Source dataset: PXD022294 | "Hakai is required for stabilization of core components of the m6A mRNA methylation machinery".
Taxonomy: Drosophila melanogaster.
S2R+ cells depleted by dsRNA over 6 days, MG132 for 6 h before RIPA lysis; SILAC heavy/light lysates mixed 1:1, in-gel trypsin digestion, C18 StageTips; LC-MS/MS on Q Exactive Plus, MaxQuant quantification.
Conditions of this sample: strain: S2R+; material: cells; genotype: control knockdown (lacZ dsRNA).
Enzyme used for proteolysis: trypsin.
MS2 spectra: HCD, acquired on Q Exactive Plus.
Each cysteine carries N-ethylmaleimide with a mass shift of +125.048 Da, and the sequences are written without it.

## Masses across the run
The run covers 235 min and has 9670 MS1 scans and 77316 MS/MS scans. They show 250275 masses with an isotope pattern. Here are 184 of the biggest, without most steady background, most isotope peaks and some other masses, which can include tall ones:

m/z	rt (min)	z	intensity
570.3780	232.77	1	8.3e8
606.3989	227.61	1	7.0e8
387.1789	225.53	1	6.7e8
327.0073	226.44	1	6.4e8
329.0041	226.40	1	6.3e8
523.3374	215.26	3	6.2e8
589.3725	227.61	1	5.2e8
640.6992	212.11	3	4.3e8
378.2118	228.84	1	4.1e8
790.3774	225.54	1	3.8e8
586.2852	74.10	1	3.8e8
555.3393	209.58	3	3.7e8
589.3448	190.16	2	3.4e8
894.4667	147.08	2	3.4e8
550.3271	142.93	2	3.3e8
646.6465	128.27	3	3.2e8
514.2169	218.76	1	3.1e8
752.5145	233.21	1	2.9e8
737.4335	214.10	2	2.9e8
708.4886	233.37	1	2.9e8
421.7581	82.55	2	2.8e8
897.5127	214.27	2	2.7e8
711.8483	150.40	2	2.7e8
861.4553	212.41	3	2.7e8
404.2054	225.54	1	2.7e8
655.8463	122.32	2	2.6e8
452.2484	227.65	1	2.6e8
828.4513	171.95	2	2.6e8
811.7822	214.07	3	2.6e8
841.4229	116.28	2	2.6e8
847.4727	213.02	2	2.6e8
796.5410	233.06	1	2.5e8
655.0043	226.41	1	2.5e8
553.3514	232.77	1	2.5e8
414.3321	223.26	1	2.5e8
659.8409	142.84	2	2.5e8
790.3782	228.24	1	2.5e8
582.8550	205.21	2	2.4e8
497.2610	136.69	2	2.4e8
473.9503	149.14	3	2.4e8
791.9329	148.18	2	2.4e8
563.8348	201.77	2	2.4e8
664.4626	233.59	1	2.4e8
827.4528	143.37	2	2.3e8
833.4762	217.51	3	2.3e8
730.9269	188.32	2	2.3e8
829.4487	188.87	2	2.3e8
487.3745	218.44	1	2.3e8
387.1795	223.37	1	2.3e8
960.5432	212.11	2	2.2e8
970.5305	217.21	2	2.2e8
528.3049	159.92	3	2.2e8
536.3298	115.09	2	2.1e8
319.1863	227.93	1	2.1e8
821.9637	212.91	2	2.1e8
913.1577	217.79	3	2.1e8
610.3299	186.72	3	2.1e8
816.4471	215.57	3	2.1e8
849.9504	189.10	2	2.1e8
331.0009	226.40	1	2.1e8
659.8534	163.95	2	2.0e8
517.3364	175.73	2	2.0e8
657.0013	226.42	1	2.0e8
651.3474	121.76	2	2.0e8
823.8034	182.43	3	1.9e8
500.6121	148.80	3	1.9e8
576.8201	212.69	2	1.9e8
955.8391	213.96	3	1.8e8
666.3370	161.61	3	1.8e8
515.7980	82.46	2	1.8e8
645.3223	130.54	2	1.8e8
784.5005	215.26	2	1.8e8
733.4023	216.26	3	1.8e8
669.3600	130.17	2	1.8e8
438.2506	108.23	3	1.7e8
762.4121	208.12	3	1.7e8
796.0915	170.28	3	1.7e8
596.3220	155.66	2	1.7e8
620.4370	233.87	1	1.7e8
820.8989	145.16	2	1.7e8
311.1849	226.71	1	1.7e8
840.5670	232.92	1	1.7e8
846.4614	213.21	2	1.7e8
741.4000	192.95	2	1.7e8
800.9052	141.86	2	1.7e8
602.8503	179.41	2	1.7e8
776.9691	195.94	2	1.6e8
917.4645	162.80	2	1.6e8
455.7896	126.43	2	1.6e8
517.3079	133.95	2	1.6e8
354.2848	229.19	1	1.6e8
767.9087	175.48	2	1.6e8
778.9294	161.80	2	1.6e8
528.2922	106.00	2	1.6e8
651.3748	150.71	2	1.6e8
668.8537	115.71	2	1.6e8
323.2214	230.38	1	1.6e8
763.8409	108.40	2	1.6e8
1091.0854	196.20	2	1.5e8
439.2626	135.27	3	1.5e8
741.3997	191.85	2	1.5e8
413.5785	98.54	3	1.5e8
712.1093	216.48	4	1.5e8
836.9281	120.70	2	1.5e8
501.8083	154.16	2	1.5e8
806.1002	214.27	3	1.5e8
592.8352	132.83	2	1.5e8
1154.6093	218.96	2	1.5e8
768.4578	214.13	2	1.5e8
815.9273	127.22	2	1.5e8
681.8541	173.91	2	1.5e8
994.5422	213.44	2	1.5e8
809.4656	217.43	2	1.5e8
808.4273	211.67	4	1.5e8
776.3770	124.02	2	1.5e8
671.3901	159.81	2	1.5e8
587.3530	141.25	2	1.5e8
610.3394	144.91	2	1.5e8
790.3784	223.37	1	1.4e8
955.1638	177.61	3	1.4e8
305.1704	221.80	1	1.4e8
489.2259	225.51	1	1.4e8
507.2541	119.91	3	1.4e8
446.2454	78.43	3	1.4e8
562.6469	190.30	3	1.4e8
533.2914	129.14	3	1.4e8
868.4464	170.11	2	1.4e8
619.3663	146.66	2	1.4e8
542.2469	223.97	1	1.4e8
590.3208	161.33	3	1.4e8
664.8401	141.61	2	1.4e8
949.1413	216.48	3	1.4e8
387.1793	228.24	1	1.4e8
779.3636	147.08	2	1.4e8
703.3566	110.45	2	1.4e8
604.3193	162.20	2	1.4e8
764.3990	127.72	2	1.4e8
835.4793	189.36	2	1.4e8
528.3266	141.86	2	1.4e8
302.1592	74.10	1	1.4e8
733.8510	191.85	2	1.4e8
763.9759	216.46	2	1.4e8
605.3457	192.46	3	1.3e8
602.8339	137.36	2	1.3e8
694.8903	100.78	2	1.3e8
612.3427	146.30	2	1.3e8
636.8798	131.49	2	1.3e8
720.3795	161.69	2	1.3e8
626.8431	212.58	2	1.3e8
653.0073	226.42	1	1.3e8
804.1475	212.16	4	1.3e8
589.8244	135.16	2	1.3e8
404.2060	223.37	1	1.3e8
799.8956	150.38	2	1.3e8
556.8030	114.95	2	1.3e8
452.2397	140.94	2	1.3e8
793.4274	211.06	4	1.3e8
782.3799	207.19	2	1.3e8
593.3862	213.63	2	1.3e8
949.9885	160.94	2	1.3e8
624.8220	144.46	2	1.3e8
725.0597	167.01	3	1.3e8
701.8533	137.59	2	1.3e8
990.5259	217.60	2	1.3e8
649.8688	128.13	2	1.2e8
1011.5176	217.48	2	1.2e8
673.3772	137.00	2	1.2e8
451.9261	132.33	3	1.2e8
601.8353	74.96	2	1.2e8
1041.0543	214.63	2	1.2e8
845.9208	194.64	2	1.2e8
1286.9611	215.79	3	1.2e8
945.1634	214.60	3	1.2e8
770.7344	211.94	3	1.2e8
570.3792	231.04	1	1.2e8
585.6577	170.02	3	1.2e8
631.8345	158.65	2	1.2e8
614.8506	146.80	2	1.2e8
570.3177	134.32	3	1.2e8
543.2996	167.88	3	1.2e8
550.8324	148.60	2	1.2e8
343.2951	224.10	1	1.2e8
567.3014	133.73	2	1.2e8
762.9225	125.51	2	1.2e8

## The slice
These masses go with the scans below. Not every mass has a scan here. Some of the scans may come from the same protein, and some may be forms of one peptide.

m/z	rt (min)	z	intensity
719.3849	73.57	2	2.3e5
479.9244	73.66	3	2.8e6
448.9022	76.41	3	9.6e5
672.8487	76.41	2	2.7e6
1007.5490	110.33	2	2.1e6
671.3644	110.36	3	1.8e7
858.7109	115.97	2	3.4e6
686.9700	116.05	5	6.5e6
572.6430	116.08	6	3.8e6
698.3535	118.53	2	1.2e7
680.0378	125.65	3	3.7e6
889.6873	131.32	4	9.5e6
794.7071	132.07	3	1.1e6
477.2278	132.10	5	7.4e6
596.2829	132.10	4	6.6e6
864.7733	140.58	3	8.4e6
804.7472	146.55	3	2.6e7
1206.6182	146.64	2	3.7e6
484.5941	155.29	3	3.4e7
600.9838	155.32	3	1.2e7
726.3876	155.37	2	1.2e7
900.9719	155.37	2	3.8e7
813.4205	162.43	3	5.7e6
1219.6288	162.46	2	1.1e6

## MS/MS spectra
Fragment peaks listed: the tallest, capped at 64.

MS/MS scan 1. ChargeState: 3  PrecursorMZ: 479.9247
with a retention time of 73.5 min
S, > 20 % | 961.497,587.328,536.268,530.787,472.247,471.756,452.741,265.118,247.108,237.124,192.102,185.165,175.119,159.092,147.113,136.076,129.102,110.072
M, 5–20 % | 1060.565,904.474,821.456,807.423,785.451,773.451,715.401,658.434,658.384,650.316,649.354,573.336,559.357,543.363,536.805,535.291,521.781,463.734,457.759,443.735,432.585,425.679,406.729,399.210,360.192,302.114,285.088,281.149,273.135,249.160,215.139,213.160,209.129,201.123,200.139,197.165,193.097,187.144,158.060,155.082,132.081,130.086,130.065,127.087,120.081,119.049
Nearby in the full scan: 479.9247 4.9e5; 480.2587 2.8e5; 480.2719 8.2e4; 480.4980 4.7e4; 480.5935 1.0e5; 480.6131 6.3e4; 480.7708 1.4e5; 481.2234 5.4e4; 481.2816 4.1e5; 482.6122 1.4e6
Suggested sequence: YTIVGPGTIHSHR (0.99)
Matched peaks:
mz,ion
110.072,Imm-H
127.087,int. GP-CO
136.076,Imm-Y
155.082,int. GP
175.119,y1
185.165,int. IV-CO
187.144,int. TI-CO
213.160,int. IV
215.139,int. TI
237.124,a2
247.108,b2-H2O
265.118,b2
360.192,b3-H2O
399.210,y3
443.735,y8-H2O(2+)
452.741,y8(2+)
472.247,y9-H2O(2+)
521.781,y10-H2O(2+)
530.787,y10(2+)
536.268,y4
587.328,y11(2+)
649.354,y5
807.423,y7
904.474,y8
961.497,y9
1060.565,y10

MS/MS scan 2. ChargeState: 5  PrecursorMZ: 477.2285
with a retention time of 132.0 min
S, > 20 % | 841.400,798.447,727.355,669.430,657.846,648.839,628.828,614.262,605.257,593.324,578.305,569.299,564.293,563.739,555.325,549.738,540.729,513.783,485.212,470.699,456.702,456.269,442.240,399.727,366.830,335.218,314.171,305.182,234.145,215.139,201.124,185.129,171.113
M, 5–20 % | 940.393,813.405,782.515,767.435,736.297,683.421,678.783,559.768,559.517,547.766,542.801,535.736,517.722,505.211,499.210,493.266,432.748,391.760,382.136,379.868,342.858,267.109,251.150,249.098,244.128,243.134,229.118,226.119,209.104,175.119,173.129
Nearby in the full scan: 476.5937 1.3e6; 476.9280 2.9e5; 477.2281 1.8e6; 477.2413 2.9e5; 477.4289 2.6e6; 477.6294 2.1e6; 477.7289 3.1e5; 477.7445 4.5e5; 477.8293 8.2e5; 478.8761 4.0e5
Suggested sequence: HEDDRTWWTEDLDKLHASK (0.99)
Matched peaks:
mz,ion
234.145,y2
249.098,b2-H2O
267.109,b2
305.182,y3
342.858,y9(3+)
382.136,b3
399.727,y7(2+)
442.240,y4
456.269,y8(2+)
470.699,b7(2+)
513.783,y9(2+)
555.325,y5
563.739,b8(2+)
569.299,y10-H2O(2+)
578.305,y10(2+)
605.257,b9-H2O(2+)
614.262,b9(2+)
628.828,y11(2+)
678.783,b10(2+)
683.421,y6
736.297,b11(2+)
798.447,y7
940.393,b7

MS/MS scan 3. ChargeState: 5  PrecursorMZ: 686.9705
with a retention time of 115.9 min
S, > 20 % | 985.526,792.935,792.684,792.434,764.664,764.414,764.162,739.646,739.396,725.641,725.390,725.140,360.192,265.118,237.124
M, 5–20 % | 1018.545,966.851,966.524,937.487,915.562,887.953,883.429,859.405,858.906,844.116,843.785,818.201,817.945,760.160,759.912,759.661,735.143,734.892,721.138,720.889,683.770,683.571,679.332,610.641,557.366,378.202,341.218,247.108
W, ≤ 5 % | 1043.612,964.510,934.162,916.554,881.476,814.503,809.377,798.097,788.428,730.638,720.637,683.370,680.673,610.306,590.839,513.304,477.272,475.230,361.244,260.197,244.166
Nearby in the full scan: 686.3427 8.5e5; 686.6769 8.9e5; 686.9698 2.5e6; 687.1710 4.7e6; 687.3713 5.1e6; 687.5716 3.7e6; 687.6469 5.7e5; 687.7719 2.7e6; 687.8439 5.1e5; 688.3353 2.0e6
Suggested sequence: YTIVGPGTIHSHRDYNVAVAVHQTKEPVTLK (0.99)
Matched peaks:
mz,ion
237.124,a2
247.108,b2-H2O
260.197,y2
265.118,b2
341.218,int. VAVA
360.192,b3-H2O
361.244,y3
378.202,b3
477.272,b4
513.304,y9-H2O(2+)
557.366,y5
590.839,y10(2+)
683.370,precursor-H2O(5+)
683.571,precursor-NH3(5+)
683.770,precursor-NH3(5+) 13C
798.097,y21(3+)
814.503,y7
843.785,y22(3+)
844.116,y22(3+) 13C
881.476,y23(3+)
915.562,y8
934.162,y25(3+)
966.524,y26(3+)
966.851,y26(3+) 13C
985.526,y27(3+)
1018.545,y28(3+)
1043.612,y9

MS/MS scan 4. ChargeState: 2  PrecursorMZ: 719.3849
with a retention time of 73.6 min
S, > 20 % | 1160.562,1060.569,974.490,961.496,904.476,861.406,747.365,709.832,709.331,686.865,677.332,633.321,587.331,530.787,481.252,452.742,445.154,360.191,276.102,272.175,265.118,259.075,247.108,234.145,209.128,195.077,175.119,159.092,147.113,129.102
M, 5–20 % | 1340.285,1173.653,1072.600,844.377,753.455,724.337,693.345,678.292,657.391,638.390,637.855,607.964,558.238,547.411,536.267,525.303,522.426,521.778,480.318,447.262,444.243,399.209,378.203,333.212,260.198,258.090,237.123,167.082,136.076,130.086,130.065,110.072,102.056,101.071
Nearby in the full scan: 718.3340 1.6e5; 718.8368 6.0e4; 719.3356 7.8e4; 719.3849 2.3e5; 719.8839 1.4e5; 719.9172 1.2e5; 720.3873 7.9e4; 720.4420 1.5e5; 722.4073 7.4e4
The same neutral mass as scan 1, in a different charge state and at about the same time. Recurring here: scan 1's y3, y4, y8, y8(2+), y9, y10, y10(2+) and y11(2+).
Suggested sequence: YTIVGPGTIHSHR (0.99)
Matched peaks:
mz,ion
110.072,Imm-H
136.076,Imm-Y
175.119,y1
237.123,a2
247.108,b2-H2O
265.118,b2
360.191,b3-H2O
378.203,b3
399.209,y3
452.742,y8(2+)
481.252,y9(2+)
521.778,y10-H2O(2+)
530.787,y10(2+)
536.267,y4
587.331,y11(2+)
637.855,y12(2+)
904.476,y8
961.496,y9
1060.569,y10
1173.653,y11
Probable second peptide in the scan: QM(ox)WINNGNEVSK/2 at m/z 718.33, with y1 147.113, y2 234.145, b2 276.102, y3 333.212, y6 633.321, y7 747.365, y8 861.406, y9 974.490

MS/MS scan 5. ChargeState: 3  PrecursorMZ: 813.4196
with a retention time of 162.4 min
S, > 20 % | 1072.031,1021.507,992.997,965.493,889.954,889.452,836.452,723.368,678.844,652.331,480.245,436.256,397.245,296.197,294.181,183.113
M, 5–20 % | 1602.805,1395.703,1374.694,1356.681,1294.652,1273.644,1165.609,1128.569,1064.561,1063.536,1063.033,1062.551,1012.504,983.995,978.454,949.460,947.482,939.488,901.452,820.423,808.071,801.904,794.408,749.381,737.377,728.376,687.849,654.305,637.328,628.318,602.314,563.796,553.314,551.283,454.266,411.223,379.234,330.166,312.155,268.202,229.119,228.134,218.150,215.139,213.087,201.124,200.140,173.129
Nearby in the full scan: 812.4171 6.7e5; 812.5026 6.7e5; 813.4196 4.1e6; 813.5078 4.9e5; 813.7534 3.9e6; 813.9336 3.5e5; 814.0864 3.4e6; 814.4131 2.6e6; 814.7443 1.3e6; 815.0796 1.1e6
Suggested sequence: (+26)-VGITGPSYNKTETVELATAGEFK (0.65)
Matched peaks:
mz,ion
173.129,int. TV-CO
183.113,b2
201.124,int. TV
215.139,int. IT
229.119,int. VE
268.202,a3
294.181,y2
296.197,b3
312.155,int. ETV-H2O
330.166,int. ETV
379.234,b4-H2O
397.245,b4
436.256,b5-H2O
454.266,b5
480.245,y4
551.283,y5
563.796,b11-H2O(2+)
628.318,b12-H2O(2+)
637.328,b12(2+)
652.331,y6
678.844,b13-H2O(2+)
687.849,b13(2+)
723.368,y7
728.376,b14-H2O(2+)
737.377,b14(2+)
801.904,b15(2+)
836.452,y8
947.482,y9-H2O
965.493,y9
983.995,y18-H2O(2+)
992.997,y18(2+)
1012.504,y19-H2O(2+)
1021.507,y19(2+)
1063.033,y20-H2O(2+)
1063.536,y20-H2O(2+) 13C
1064.561,y10
1072.031,y20(2+)
1128.569,y21(2+)
1165.609,y11
1273.644,b12
1294.652,y12
1356.681,b13-H2O
1374.694,b13
1395.703,y13
1602.805,b15

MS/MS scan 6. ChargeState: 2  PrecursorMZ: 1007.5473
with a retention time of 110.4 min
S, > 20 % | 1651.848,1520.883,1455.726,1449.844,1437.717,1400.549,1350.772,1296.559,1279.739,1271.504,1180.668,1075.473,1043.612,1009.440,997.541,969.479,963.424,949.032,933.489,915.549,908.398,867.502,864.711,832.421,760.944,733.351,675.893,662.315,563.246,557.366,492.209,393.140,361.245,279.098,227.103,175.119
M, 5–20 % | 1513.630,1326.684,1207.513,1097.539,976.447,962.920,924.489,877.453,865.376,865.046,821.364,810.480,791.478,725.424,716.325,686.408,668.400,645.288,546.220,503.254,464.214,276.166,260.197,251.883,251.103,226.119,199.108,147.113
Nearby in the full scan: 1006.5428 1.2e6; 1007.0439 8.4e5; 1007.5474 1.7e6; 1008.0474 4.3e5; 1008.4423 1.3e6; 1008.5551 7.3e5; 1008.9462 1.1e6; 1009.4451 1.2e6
Suggested sequence: DYNVAVAVHQTKEPVTLK isolated at M+2 (0.99)
Matched peaks:
mz,ion
147.113,y1
199.108,int. EP-CO
227.103,int. EP
251.103,a2
260.197,y2
279.098,b2
361.245,y3
393.140,b3
464.214,a4
492.209,b4
546.220,b5-NH3
557.366,y5
563.246,b5
645.288,b6-NH3
662.315,b6
668.400,y6-H2O
675.893,y12(2+)
686.408,y6
716.325,b7-NH3
725.424,y13(2+)
733.351,b7
760.944,y14(2+)
810.480,y15(2+)
832.421,b8
867.502,y16(2+)
915.549,y8
924.489,b17-H2O(2+)
933.489,b17(2+)
949.032,y17(2+)
969.479,b9
997.541,precursor-H2O(2+)
1043.612,y9
1097.539,b10
1180.668,y10
1279.739,y11
1326.684,b12
1350.772,y12
1437.717,b13-H2O
1449.844,y13
1455.726,b13
1520.883,y14
1651.848,b15

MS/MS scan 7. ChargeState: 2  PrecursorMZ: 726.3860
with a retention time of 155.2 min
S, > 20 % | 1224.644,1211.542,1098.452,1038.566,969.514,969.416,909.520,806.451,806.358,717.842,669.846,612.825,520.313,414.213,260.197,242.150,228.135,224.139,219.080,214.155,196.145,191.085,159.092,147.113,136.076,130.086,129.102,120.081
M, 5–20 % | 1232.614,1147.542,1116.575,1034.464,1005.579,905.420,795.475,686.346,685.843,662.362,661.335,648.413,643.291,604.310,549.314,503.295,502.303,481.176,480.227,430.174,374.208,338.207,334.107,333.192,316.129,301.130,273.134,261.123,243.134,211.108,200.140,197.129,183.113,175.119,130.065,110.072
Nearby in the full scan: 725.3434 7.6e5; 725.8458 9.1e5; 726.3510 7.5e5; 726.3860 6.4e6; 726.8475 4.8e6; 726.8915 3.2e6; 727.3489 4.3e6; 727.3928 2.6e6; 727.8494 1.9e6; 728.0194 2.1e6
Suggested sequence: LNWENFKPYIK (0.99)
Matched peaks:
mz,ion
120.081,Imm-F
129.102,y1-H2O
130.086,y1-NH3
136.076,Imm-Y
147.113,y1
159.092,Imm-W
200.140,a2
211.108,b2-NH3
228.135,b2
260.197,y2
261.123,int. PY
273.134,int. NW-CO
301.130,int. NW
316.129,int. WE
374.208,int. PYI
414.213,b3
430.174,int. NWE
502.303,y4-H2O
520.313,y4
604.310,y9-NH3(2+)
612.825,y9(2+)
648.413,y5
661.335,y10-NH3(2+)
669.846,y10(2+)
795.475,y6
909.520,y7
1038.566,y8
1224.644,y9
Probable second peptide in the scan: QIIEYYYM(ox)WK/2 at m/z 726.85, with b2 242.150, y2 333.192, y3 480.227, y4 643.291, y5 806.358, y6 969.416, y8 1211.542

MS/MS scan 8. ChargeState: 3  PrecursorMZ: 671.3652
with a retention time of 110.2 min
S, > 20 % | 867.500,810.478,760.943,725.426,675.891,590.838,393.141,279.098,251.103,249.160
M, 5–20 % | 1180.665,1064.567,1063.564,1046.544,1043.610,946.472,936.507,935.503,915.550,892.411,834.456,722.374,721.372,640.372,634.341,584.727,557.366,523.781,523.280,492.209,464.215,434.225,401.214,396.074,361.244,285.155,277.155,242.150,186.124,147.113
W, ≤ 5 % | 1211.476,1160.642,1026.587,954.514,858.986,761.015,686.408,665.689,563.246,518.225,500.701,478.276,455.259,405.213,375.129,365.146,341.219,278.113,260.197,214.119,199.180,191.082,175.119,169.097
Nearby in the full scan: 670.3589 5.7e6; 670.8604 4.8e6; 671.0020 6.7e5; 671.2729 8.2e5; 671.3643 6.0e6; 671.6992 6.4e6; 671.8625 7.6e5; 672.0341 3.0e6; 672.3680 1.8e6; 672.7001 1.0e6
Relative to scan 3, the neutral mass is about 1418.74 Da lighter. Shared peaks include that scan's y2, y3, y5, y8, y9 and y10(2+).
Suggested sequence: DYNVAVAVHQTKEPVTLK (0.99)
Matched peaks:
mz,ion
147.113,y1
186.124,int. NV-CO
214.119,int. NV
242.150,int. AVA
251.103,a2
260.197,y2
278.113,int. YN
279.098,b2
285.155,int. NVA
341.219,int. VAVA
361.244,y3
365.146,a3
375.129,b3-H2O
393.141,b3
464.215,a4
492.209,b4
557.366,y5
563.246,b5
590.838,y10(2+)
640.372,y11(2+)
665.689,precursor-NH3(3+)
675.891,y12(2+)
686.408,y6
725.426,y13(2+)
760.943,y14(2+)
810.478,y15(2+)
858.986,y16-NH3(2+)
867.500,y16(2+)
915.550,y8
1026.587,y9-NH3
1043.610,y9
1180.665,y10
Probable second peptide in the scan: YLQTLSSISAEK/2 at m/z 670.36, with b2 277.155, b3 405.213, y4 434.225, y6 634.341, y7 721.372, y8 834.456, y9 935.503, y10 1063.564, b10 1064.567

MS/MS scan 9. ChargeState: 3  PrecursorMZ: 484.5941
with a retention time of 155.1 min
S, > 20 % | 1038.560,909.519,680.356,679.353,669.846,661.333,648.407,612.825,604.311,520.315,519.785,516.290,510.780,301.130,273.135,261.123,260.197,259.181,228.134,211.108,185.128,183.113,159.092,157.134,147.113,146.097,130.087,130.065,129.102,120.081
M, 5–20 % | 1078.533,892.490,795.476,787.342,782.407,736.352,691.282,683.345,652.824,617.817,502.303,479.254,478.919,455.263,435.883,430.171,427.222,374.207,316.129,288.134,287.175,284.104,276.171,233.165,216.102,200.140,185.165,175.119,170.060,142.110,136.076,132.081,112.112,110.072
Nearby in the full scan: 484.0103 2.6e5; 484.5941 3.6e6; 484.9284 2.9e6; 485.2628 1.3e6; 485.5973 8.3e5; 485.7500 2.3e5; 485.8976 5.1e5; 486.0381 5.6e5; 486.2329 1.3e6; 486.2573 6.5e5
The same neutral mass as scan 7, at another charge and at about the same time. Recurring here: scan 7's y2, y4, y5, y6, y7, y8, y9(2+) and y10(2+).
Suggested sequence: LNWENFKPYIK (0.99)
Matched peaks:
mz,ion
120.081,Imm-F
129.102,y1-H2O
130.087,y1-NH3
136.076,Imm-Y
147.113,y1
159.092,Imm-W
200.140,a2
211.108,b2-NH3
228.134,b2
260.197,y2
261.123,int. PY
273.135,int. NW-CO
276.171,int. FK
288.134,int. WE-CO
301.130,int. NW
316.129,int. WE
374.207,int. PYI
430.171,int. NWE
455.263,y7(2+)
478.919,precursor-NH3(3+)
479.254,precursor-NH3(3+) 13C
502.303,y4-H2O
510.780,y8-H2O(2+)
519.785,y8(2+)
520.315,y4
604.311,y9-NH3(2+)
612.825,y9(2+)
648.407,y5
661.333,y10-NH3(2+)
669.846,y10(2+)
787.342,b6-NH3
795.476,y6
892.490,y7-NH3
909.519,y7
1038.560,y8

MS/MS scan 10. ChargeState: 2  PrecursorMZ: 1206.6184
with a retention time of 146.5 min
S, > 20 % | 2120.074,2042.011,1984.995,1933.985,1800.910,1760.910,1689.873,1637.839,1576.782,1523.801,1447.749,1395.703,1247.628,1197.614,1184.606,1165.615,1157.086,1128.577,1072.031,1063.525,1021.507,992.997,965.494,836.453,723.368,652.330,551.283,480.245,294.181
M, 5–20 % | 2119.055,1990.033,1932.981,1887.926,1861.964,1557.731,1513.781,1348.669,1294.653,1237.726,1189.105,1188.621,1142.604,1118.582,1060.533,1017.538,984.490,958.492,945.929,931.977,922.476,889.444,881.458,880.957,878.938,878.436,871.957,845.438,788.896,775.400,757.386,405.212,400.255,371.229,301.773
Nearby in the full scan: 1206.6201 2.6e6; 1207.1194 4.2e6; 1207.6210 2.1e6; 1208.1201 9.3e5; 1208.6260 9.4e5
Suggested sequence: VGITGPSYNKTETVELATAGEFK (0.99)
Matched peaks:
mz,ion
294.181,y2
371.229,b4
405.212,y3-H2O
480.245,y4
551.283,y5
652.330,y6
723.368,y7
757.386,b8-H2O
775.400,b8
788.896,b15(2+)
836.453,y8
845.438,b16(2+)
871.957,b17-H2O(2+)
880.957,b17(2+)
881.458,b17(2+) 13C
889.444,b9
922.476,b18-H2O(2+)
958.492,b19-NH3(2+)
965.494,y9
984.490,y18-NH3(2+)
992.997,y18(2+)
1017.538,b10
1021.507,y19(2+)
1063.525,y20-NH3(2+)
1072.031,y20(2+)
1118.582,b11
1128.577,y21(2+)
1157.086,y22(2+)
1165.615,y11
1197.614,precursor-H2O(2+)
1247.628,b12
1294.653,y12
1348.669,b13
1395.703,y13
1447.749,b14
1523.801,y14
1576.782,b15
1637.839,y15
1689.873,b16
1760.910,b17
1800.910,y16
1861.964,b18
1887.926,y17
1932.981,b19
1933.985,b19 13C
1984.995,y18
2042.011,y19
2119.055,b21
2120.074,b21 13C

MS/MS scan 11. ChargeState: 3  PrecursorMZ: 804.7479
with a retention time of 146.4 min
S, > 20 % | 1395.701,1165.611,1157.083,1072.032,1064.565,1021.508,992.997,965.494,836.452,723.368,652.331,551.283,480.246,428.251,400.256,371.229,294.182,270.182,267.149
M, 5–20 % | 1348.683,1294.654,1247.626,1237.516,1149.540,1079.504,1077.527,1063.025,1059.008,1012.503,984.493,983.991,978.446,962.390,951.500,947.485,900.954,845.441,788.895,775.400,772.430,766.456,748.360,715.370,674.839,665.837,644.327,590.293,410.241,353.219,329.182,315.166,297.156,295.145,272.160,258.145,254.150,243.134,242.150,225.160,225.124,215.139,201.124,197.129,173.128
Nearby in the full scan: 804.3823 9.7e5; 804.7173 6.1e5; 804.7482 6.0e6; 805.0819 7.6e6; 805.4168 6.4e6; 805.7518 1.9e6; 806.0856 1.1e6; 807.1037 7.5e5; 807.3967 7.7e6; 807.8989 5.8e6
The same neutral mass as scan 10, at another charge and at about the same time. Recurring here: that scan's y9, y11, y12, y13, y18(2+), y19(2+), y20(2+) and y22(2+).
Suggested sequence: VGITGPSYNKTETVELATAGEFK (0.99)
Matched peaks:
mz,ion
173.128,int. TV-CO
197.129,int. IT-H2O
201.124,int. TV
215.139,int. IT
225.124,int. EL-H2O
243.134,int. EL
254.150,int. GIT-H2O
270.182,b3
272.160,int. GIT
294.182,y2
329.182,int. GITG
353.219,b4-H2O
371.229,b4
400.256,a5
410.241,b5-H2O
428.251,b5
480.246,y4
551.283,y5
590.293,int. PSYNK
652.331,y6
665.837,b13-H2O(2+)
674.839,b13(2+)
715.370,b14-H2O(2+)
723.368,y7
775.400,b8
788.895,b15(2+)
836.452,y8
845.441,b16(2+)
900.954,y16(2+)
947.485,y9-H2O
965.494,y9
983.991,y18-H2O(2+)
984.493,y18-NH3(2+)
992.997,y18(2+)
1012.503,y19-H2O(2+)
1021.508,y19(2+)
1063.025,y20-H2O(2+)
1064.565,y10
1072.032,y20(2+)
1157.083,y22(2+)
1165.611,y11
1247.626,b12
1294.654,y12
1348.683,b13
1395.701,y13

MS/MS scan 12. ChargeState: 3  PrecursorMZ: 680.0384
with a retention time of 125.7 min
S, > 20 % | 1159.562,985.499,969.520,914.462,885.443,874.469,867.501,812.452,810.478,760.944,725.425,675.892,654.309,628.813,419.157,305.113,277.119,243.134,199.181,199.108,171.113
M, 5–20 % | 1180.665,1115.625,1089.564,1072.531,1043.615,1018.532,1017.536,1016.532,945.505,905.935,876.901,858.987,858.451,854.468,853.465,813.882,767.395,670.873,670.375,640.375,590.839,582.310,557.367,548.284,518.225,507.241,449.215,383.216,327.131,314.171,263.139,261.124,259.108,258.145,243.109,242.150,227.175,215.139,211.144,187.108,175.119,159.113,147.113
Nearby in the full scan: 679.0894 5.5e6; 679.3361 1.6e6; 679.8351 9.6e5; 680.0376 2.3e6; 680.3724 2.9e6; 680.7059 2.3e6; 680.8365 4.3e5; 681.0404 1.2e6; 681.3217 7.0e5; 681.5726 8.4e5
Against scan 8, this peptide measures about 26.02 Da heavier. The peaks in common include scan 8's y10, y10(2+), y11(2+), y12(2+), y13(2+), y14(2+), y15(2+) and y16(2+). Moved by the same mass: scan 8's b2 to 305.113, b3 to 419.157, b4 to 518.225.
Suggested sequence: (+26)-DYNVAVAVHQTKEPVTLK (0.75)
Matched peaks:
mz,ion
147.113,y1
171.113,int. VA
215.139,int. TL
242.150,int. AVA
258.145,int. KE
277.119,a2
305.113,b2
419.157,b3
518.225,b4
557.367,y5
590.839,y10(2+)
640.375,y11(2+)
675.892,y12(2+)
725.425,y13(2+)
760.944,y14(2+)
810.478,y15(2+)
858.987,y16-NH3(2+)
867.501,y16(2+)
1043.615,y9
1180.665,y10

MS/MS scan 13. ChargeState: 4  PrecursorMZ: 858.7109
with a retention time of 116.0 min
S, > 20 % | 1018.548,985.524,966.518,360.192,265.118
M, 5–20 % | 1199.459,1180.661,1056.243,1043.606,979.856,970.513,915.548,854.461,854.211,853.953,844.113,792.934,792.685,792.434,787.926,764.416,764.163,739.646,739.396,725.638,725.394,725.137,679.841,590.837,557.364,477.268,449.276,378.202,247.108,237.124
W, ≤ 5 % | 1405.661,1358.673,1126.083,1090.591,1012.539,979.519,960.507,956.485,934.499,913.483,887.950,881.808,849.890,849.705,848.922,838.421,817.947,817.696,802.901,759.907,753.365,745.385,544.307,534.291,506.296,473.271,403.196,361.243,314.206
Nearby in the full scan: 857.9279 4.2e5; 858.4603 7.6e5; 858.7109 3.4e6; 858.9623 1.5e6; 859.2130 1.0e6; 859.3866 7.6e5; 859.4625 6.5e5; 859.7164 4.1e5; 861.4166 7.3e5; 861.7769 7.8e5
Suggested sequence: YTIVGPGTIHSHRDYNVAVAVHQTKEPVTLK isolated at M+1 (0.85)
Matched peaks:
mz,ion
237.124,a2
247.108,b2-H2O
265.118,b2
314.206,int. TIV
360.192,b3-H2O
361.243,y3
378.202,b3
449.276,y8-H2O(2+)
477.268,b4
506.296,a5
534.291,b5
557.364,y5
590.837,y10(2+)
764.163,y28(4+)
764.416,y28(4+) 13C
792.434,y29(4+)
792.685,y29(4+) 13C
792.934,y29(4+) 13C2
817.696,y30(4+)
817.947,y30(4+) 13C
853.953,precursor-H2O(4+)
854.211,precursor-NH3(4+)
854.461,precursor-NH3(4+) 13C
915.548,y8
966.518,y26(3+)
985.524,y27(3+)
1018.548,y28(3+)
1043.606,y9
1056.243,y29(3+)
1126.083,b21(2+)
1180.661,y10

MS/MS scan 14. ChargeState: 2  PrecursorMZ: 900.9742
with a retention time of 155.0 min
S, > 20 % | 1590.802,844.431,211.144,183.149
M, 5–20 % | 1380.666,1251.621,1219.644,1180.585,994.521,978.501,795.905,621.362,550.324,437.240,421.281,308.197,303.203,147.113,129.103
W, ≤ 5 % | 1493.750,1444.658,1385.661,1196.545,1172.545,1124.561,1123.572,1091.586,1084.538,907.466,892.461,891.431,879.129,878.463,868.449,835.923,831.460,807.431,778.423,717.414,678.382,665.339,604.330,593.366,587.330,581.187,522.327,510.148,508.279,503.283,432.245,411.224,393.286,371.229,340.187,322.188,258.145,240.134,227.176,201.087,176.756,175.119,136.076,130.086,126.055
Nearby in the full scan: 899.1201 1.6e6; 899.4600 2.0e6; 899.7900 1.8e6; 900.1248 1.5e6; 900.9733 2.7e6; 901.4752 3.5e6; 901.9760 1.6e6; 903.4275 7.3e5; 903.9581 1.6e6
Suggested sequence: LPPLEAGEYNLTAEGVK (0.99)
Matched peaks:
mz,ion
129.103,y1-H2O
130.086,y1-NH3
136.076,Imm-Y
147.113,y1
183.149,a2
201.087,int. EA
211.144,b2
303.203,y3
308.197,b3
340.187,int. PLE
393.286,a4
411.224,int. PLEA
421.281,b4
432.245,y4
437.240,int. PPLE
503.283,y5
508.279,int. PPLEA
522.327,a5
550.324,b5
593.366,a6
604.330,y6
621.362,b6
678.382,b7
717.414,y7
795.905,y15(2+)
807.431,b8
831.460,y8
835.923,y16-NH3(2+)
844.431,y16(2+)
892.461,precursor-NH3(2+)
994.521,y9
1084.538,b10
1123.572,y10
1180.585,y11
1251.621,y12
1380.666,y13
1493.750,y14
1590.802,y15

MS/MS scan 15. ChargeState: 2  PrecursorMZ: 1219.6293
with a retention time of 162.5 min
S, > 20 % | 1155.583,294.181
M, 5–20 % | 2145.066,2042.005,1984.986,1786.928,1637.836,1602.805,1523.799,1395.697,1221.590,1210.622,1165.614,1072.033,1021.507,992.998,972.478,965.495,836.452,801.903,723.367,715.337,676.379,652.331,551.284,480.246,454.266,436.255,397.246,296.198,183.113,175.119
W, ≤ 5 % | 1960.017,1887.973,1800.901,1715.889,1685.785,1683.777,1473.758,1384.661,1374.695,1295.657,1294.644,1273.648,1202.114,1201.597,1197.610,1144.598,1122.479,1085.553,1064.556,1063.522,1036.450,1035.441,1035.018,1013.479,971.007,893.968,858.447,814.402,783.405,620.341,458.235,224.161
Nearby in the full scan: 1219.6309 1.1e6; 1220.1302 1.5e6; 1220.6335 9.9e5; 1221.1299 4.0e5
Suggested sequence: (+26)-VGITGPSYNKTETVELATAGEFK (0.40)
Matched peaks:
mz,ion
183.113,b2
294.181,y2
296.198,b3
397.246,b4
436.255,b5-H2O
454.266,b5
480.246,y4
551.284,y5
620.341,b7-H2O
652.331,y6
723.367,y7
783.405,b8-H2O
801.903,b15(2+)
836.452,y8
858.447,b16(2+)
893.968,b17(2+)
965.495,y9
971.007,b19-H2O(2+)
992.998,y18(2+)
1021.507,y19(2+)
1063.522,y20-NH3(2+)
1064.556,y10
1072.033,y20(2+)
1144.598,b11
1165.614,y11
1210.622,precursor-H2O(2+)
1273.648,b12
1294.644,y12
1295.657,y12 13C
1374.695,b13
1395.697,y13
1473.758,b14
1523.799,y14
1602.805,b15
1637.836,y15
1715.889,b16
1786.928,b17
1800.901,y16
1887.973,b18
1984.986,y18
2042.005,y19
2145.066,b21

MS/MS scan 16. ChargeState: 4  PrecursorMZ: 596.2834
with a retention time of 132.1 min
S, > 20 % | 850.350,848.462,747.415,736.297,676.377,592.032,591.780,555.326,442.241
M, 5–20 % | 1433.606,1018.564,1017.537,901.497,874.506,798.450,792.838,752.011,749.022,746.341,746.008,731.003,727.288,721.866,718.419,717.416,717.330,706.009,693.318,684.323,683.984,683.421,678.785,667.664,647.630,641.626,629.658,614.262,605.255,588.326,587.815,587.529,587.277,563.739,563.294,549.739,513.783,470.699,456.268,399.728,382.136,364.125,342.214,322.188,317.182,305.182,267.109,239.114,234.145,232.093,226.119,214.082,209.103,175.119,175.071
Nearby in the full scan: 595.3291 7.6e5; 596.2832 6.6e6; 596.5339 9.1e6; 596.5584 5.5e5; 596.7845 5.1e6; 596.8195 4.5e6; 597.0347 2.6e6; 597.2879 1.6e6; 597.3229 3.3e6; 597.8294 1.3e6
Same neutral mass as scan 2, in a different charge state and at about the same time. The peaks in common include that scan's y3, y4, y5, y6, y7, y7(2+), y8(2+) and y9(2+).
Suggested sequence: HEDDRTWWTEDLDKLHASK (0.99)
Matched peaks:
mz,ion
209.103,int. HA
234.145,y2
239.114,a2
267.109,b2
305.182,y3
322.188,int. LHA
342.214,y6(2+)
364.125,b3-H2O
382.136,b3
399.728,y7(2+)
442.241,y4
456.268,y8(2+)
470.699,b7(2+)
513.783,y9(2+)
555.326,y5
563.739,b8(2+)
591.780,precursor-H2O(4+)
592.032,precursor-NH3(4+)
605.255,b9-H2O(2+)
614.262,b9(2+)
647.630,b15(3+)
667.664,y16(3+)
678.785,b10(2+)
683.421,y6
693.318,b16(3+)
706.009,y17(3+)
721.866,y12(2+)
727.288,b11-H2O(2+)
736.297,b11(2+)
746.008,b18(3+)
746.341,b18(3+) 13C
749.022,y18(3+)
792.838,b12(2+)
798.450,y7
850.350,b13(2+)

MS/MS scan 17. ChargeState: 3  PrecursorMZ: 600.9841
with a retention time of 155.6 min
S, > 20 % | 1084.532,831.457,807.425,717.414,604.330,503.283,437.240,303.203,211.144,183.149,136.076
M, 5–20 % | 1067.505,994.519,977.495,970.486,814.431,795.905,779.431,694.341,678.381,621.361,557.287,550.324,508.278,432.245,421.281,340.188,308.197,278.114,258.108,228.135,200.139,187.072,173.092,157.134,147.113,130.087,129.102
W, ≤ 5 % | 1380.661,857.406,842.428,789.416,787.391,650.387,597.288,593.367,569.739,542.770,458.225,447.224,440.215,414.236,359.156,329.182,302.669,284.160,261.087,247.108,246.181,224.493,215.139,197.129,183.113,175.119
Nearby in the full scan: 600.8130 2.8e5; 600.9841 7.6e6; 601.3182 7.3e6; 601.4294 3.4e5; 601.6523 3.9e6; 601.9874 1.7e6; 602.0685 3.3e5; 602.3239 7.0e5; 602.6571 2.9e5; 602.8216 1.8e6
Same neutral mass as scan 14, at another charge. Shared peaks include scan 14's y4, y5, y6, y7, y8, y9, y13 and y15(2+).
Suggested sequence: LPPLEAGEYNLTAEGVK (0.95)
Matched peaks:
mz,ion
129.102,y1-H2O
130.087,y1-NH3
136.076,Imm-Y
147.113,y1
173.092,int. TA
183.149,a2
187.072,int. GE
197.129,int. LT-H2O
200.139,int. NL-CO
211.144,b2
215.139,int. LT
228.135,int. NL
246.181,y2
258.108,int. EAG
278.114,int. YN
302.669,y6(2+)
303.203,y3
308.197,b3
329.182,int. NLT
340.188,int. PLE
359.156,int. TAEG
414.236,y4-H2O
421.281,b4
432.245,y4
437.240,int. PPLE
503.283,y5
508.278,int. PPLEA
550.324,b5
593.367,a6
597.288,int. PLEAGE
604.330,y6
621.361,b6
650.387,a7
678.381,b7
717.414,y7
779.431,a8
787.391,y15-NH3(2+)
789.416,b8-H2O
795.905,y15(2+)
807.425,b8
814.431,y8-NH3
831.457,y8
970.486,b9
977.495,y9-NH3
994.519,y9
1067.505,b10-NH3
1084.532,b10
1380.661,y13

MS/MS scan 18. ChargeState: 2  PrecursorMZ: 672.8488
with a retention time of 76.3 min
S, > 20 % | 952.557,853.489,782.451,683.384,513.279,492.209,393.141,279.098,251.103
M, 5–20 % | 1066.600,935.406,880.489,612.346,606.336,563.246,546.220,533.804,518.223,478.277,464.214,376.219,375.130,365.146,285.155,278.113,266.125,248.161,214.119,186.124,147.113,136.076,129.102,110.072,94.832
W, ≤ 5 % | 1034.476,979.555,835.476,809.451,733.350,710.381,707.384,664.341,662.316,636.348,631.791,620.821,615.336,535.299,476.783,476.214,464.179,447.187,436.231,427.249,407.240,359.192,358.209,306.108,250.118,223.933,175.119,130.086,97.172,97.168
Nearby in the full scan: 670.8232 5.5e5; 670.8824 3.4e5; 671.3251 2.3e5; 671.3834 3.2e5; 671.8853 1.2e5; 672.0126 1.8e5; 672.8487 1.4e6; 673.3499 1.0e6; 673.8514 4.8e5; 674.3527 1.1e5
Against scan 8, this peptide measures about 667.39 Da lighter. The peaks in common include scan 8's b2, b3, b4, b5 and y1. Moved by the same mass, divided by the ion's charge: scan 8's y8 to 248.161 (y2 here), y9 to 376.219 (y3 here), y10 to 513.279 (y4 here), y14(2+) to 427.249 (y8(2+) here), y15(2+) to 476.783 (y9(2+) here).
Suggested sequence: DYNVAVAVHQTK (0.99)
Matched peaks:
mz,ion
110.072,Imm-H
129.102,y1-H2O
130.086,y1-NH3
136.076,Imm-Y
147.113,y1
186.124,int. NV-CO
214.119,int. NV
248.161,y2
250.118,int. YN-CO
251.103,a2
266.125,int. HQ
278.113,int. YN
279.098,b2
285.155,int. NVA
358.209,y3-H2O
359.192,y3-NH3
365.146,a3
375.130,b3-H2O
376.219,y3
393.141,b3
407.240,int. VAVH
427.249,y8(2+)
436.231,int. AVHQ
464.214,a4
476.783,y9(2+)
492.209,b4
513.279,y4
533.804,y10(2+)
546.220,b5-NH3
563.246,b5
606.336,y11-H2O(2+)
612.346,y5
615.336,y11(2+)
662.316,b6
664.341,precursor-NH3(2+)
683.384,y6
733.350,b7
782.451,y7
835.476,y8-H2O
853.489,y8
952.557,y9
1066.600,y10

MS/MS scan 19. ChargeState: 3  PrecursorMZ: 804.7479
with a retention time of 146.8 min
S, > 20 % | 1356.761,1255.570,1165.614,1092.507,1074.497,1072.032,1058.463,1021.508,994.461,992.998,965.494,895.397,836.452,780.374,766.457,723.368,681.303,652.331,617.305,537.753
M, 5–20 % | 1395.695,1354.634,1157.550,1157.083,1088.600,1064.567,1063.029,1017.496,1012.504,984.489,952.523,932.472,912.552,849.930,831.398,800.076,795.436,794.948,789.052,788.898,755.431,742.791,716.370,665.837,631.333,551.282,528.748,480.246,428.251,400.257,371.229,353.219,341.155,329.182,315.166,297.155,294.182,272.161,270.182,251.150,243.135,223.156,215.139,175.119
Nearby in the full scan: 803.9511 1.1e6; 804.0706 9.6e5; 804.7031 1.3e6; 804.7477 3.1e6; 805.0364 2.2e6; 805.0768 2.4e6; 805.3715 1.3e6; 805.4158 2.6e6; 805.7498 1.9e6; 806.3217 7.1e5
Same precursor as scan 11 and at about the same time. Shared peaks include that scan's y9, y10, y11, y13, y18(2+), y19(2+), y20(2+) and y22(2+).
Suggested sequence: VGITGPSYNKTETVELATAGEFK (0.99)
Matched peaks:
mz,ion
215.139,int. IT
243.135,int. EL
270.182,b3
272.161,int. GIT
294.182,y2
329.182,int. GITG
353.219,b4-H2O
371.229,b4
400.257,a5
428.251,b5
480.246,y4
551.282,y5
652.331,y6
665.837,b13-H2O(2+)
723.368,y7
788.898,b15(2+)
836.452,y8
965.494,y9
984.489,y18-NH3(2+)
992.998,y18(2+)
1012.504,y19-H2O(2+)
1021.508,y19(2+)
1063.029,y20-H2O(2+)
1064.567,y10
1072.032,y20(2+)
1157.083,y22(2+)
1165.614,y11
1395.695,y13

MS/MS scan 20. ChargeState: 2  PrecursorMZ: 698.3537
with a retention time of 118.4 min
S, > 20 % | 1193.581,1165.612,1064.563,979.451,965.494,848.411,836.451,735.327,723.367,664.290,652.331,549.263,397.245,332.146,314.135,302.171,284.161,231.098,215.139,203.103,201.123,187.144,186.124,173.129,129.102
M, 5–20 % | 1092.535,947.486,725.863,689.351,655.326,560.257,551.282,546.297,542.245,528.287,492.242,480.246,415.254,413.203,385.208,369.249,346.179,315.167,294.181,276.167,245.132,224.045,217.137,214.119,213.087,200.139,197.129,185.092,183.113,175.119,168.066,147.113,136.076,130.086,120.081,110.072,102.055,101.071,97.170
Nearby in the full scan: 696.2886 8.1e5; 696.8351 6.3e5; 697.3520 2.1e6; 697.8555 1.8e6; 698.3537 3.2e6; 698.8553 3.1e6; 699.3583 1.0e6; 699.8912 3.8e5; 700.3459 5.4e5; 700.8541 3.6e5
Relative to scan 11, the neutral mass is about 1016.53 Da lighter. The peaks in common include that scan's y4, y5, y6, y7, y8, y9, y10 and y11. Shifted by that mass: that scan's b12 to 231.098 (b2 here), b13 to 332.146 (b3 here).
Suggested sequence: TETVELATAGEFK (0.99)
Matched peaks:
mz,ion
102.055,Imm-E
120.081,Imm-F
129.102,y1-H2O
130.086,y1-NH3
147.113,y1
203.103,a2
213.087,b2-H2O
231.098,b2
294.181,y2
314.135,b3-H2O
332.146,b3
413.203,b4-H2O
480.246,y4
542.245,b5-H2O
551.282,y5
560.257,b5
652.331,y6
655.326,b6-H2O
689.351,precursor-H2O(2+)
723.367,y7
836.451,y8
947.486,y9-H2O
965.494,y9
1064.563,y10
1165.612,y11

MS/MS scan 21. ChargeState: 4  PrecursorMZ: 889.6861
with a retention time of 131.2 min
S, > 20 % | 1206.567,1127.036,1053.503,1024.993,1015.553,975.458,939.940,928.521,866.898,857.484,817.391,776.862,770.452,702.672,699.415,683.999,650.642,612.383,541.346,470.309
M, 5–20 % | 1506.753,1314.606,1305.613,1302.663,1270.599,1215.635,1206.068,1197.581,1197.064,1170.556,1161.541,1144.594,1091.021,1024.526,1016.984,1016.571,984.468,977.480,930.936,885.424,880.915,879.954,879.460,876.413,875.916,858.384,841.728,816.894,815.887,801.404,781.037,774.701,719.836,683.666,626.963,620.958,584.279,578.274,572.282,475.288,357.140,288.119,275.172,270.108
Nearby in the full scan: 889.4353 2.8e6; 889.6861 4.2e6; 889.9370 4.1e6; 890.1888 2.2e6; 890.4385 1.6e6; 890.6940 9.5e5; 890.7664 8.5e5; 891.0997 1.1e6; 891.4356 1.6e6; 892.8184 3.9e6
Suggested sequence: TTVAHDSQVFHSGAGGPTQAVGFSAESASASAAPVVR isolated at M+1 (0.99)
Matched peaks:
mz,ion
270.108,int. SAE-H2O
288.119,int. SAE
470.309,y4
541.346,y5
584.279,b18(3+)
612.383,y6
626.963,b19(3+)
650.642,b20(3+)
683.666,b21(3+)
683.999,b21(3+) 13C
699.415,y7
702.672,b22(3+)
719.836,b14(2+)
770.452,y8
776.862,b16(2+)
857.484,y9
866.898,b18-H2O(2+)
875.916,b18(2+)
876.413,b27(3+)
928.521,y10
930.936,b19-H2O(2+)
939.940,b19(2+)
975.458,b20(2+)
977.480,y31(3+)
1015.553,y11
1024.993,b21(2+)
1053.503,b22(2+)
1127.036,b23(2+)
1144.594,y12
1161.541,b24-H2O(2+)
1170.556,b24(2+)
1197.064,b25-H2O(2+)
1206.068,b25(2+)
1206.567,b25(2+) 13C
1215.635,y13
1270.599,b26(2+)
1302.663,y14
1506.753,y16

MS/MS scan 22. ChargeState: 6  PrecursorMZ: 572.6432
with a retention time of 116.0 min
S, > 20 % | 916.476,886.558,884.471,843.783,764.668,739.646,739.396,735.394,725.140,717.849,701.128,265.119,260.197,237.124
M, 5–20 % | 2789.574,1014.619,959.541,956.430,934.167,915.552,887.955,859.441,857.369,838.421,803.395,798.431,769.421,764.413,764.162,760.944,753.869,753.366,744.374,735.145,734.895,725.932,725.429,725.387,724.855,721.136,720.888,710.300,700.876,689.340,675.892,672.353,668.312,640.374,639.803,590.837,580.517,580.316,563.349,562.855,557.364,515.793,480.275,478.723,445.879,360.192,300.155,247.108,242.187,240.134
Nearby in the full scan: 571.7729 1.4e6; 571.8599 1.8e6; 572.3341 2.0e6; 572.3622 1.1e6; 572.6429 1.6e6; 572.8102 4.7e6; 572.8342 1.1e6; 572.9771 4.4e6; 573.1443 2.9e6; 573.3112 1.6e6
The same neutral mass as scan 3, in a different charge state and at about the same time. Shared peaks include that scan's b2, y2, y5, y8, y10(2+), y22(3+) and y25(3+).
Suggested sequence: YTIVGPGTIHSHRDYNVAVAVHQTKEPVTLK (0.90)
Matched peaks:
mz,ion
237.124,a2
242.187,y2-H2O
247.108,b2-H2O
260.197,y2
265.119,b2
360.192,b3-H2O
557.364,y5
590.837,y10(2+)
640.374,y11(2+)
675.892,y12(2+)
725.429,y13(2+)
725.932,y13(2+) 13C
760.944,y14(2+)
843.783,y22(3+)
915.552,y8
934.167,y25(3+)

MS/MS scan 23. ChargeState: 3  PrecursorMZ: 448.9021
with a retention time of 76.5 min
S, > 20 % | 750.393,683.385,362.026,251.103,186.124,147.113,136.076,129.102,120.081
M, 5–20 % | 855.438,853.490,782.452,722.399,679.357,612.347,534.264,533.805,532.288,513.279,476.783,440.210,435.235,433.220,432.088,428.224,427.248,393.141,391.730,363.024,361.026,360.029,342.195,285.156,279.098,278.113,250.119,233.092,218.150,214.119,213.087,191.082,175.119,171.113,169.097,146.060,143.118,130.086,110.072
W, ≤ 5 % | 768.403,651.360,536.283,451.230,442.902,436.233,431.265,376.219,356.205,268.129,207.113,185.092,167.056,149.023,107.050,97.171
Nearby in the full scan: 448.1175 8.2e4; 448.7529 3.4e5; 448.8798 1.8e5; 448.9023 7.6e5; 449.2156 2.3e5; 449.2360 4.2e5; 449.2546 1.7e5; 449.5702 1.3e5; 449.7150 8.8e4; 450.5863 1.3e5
The same neutral mass as scan 18, at another charge and at about the same time. Shared peaks include that scan's y4, y5, y6, y7, y8, y8(2+), y9(2+) and y10(2+).
Suggested sequence: DYNVAVAVHQTK (0.99)
Matched peaks:
mz,ion
110.072,Imm-H
129.102,y1-H2O
130.086,y1-NH3
136.076,Imm-Y
143.118,int. VA-CO
147.113,y1
171.113,int. VA
186.124,int. NV-CO
214.119,int. NV
250.119,int. YN-CO
251.103,a2
278.113,int. YN
279.098,b2
285.156,int. NVA
342.195,y6(2+)
356.205,y10(3+)
376.219,y3
391.730,y7(2+)
393.141,b3
427.248,y8(2+)
436.233,int. AVHQ
442.902,precursor-H2O(3+)
476.783,y9(2+)
513.279,y4
533.805,y10(2+)
612.347,y5
683.385,y6
782.452,y7
853.490,y8

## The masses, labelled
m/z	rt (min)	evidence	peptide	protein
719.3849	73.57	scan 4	YTIVGPGTIHSHR	Tep4
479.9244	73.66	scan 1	YTIVGPGTIHSHR	Tep4
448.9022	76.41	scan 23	DYNVAVAVHQTK	Tep4
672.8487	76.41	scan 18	DYNVAVAVHQTK	Tep4
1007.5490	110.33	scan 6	DYNVAVAVHQTKEPVTLK isolated at M+2	Tep4
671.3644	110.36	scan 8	DYNVAVAVHQTKEPVTLK	Tep4
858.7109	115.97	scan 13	YTIVGPGTIHSHRDYNVAVAVHQTKEPVTLK isolated at M+1	Tep4
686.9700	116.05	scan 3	YTIVGPGTIHSHRDYNVAVAVHQTKEPVTLK	Tep4
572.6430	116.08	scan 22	YTIVGPGTIHSHRDYNVAVAVHQTKEPVTLK	Tep4
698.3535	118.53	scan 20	TETVELATAGEFK	Tep4
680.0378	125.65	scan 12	(+26)-DYNVAVAVHQTKEPVTLK (uncertain)	Tep4, if the peptide is right
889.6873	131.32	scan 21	TTVAHDSQVFHSGAGGPTQAVGFSAESASASAAPVVR isolated at M+1	a variant or close relative of Tep4
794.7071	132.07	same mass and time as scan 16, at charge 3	HEDDRTWWTEDLDKLHASK	a variant or close relative of Tep4
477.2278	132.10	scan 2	HEDDRTWWTEDLDKLHASK	a variant or close relative of Tep4
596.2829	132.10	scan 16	HEDDRTWWTEDLDKLHASK	a variant or close relative of Tep4
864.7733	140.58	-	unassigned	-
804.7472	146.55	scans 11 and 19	VGITGPSYNKTETVELATAGEFK	Tep4
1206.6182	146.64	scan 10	VGITGPSYNKTETVELATAGEFK	Tep4
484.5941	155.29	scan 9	LNWENFKPYIK	Tep4
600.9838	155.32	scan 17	LPPLEAGEYNLTAEGVK	Tep4
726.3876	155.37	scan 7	LNWENFKPYIK	Tep4
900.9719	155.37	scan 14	LPPLEAGEYNLTAEGVK	Tep4
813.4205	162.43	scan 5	(+26)-VGITGPSYNKTETVELATAGEFK (uncertain)	Tep4, if the peptide is right
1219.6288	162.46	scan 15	(+26)-VGITGPSYNKTETVELATAGEFK (only a guess)	Tep4, if the peptide is right

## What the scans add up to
- Scans 1, 2, 3, 4, 6, 7, 8, 9, 10, 11, 13, 14, 16, 17, 18, 19, 20, 21, 22 and 23: 10 peptides of TEP1-F (Tep4, M9PDR0) or of its close relatives. Scans 5, 12 and 15 may belong here too.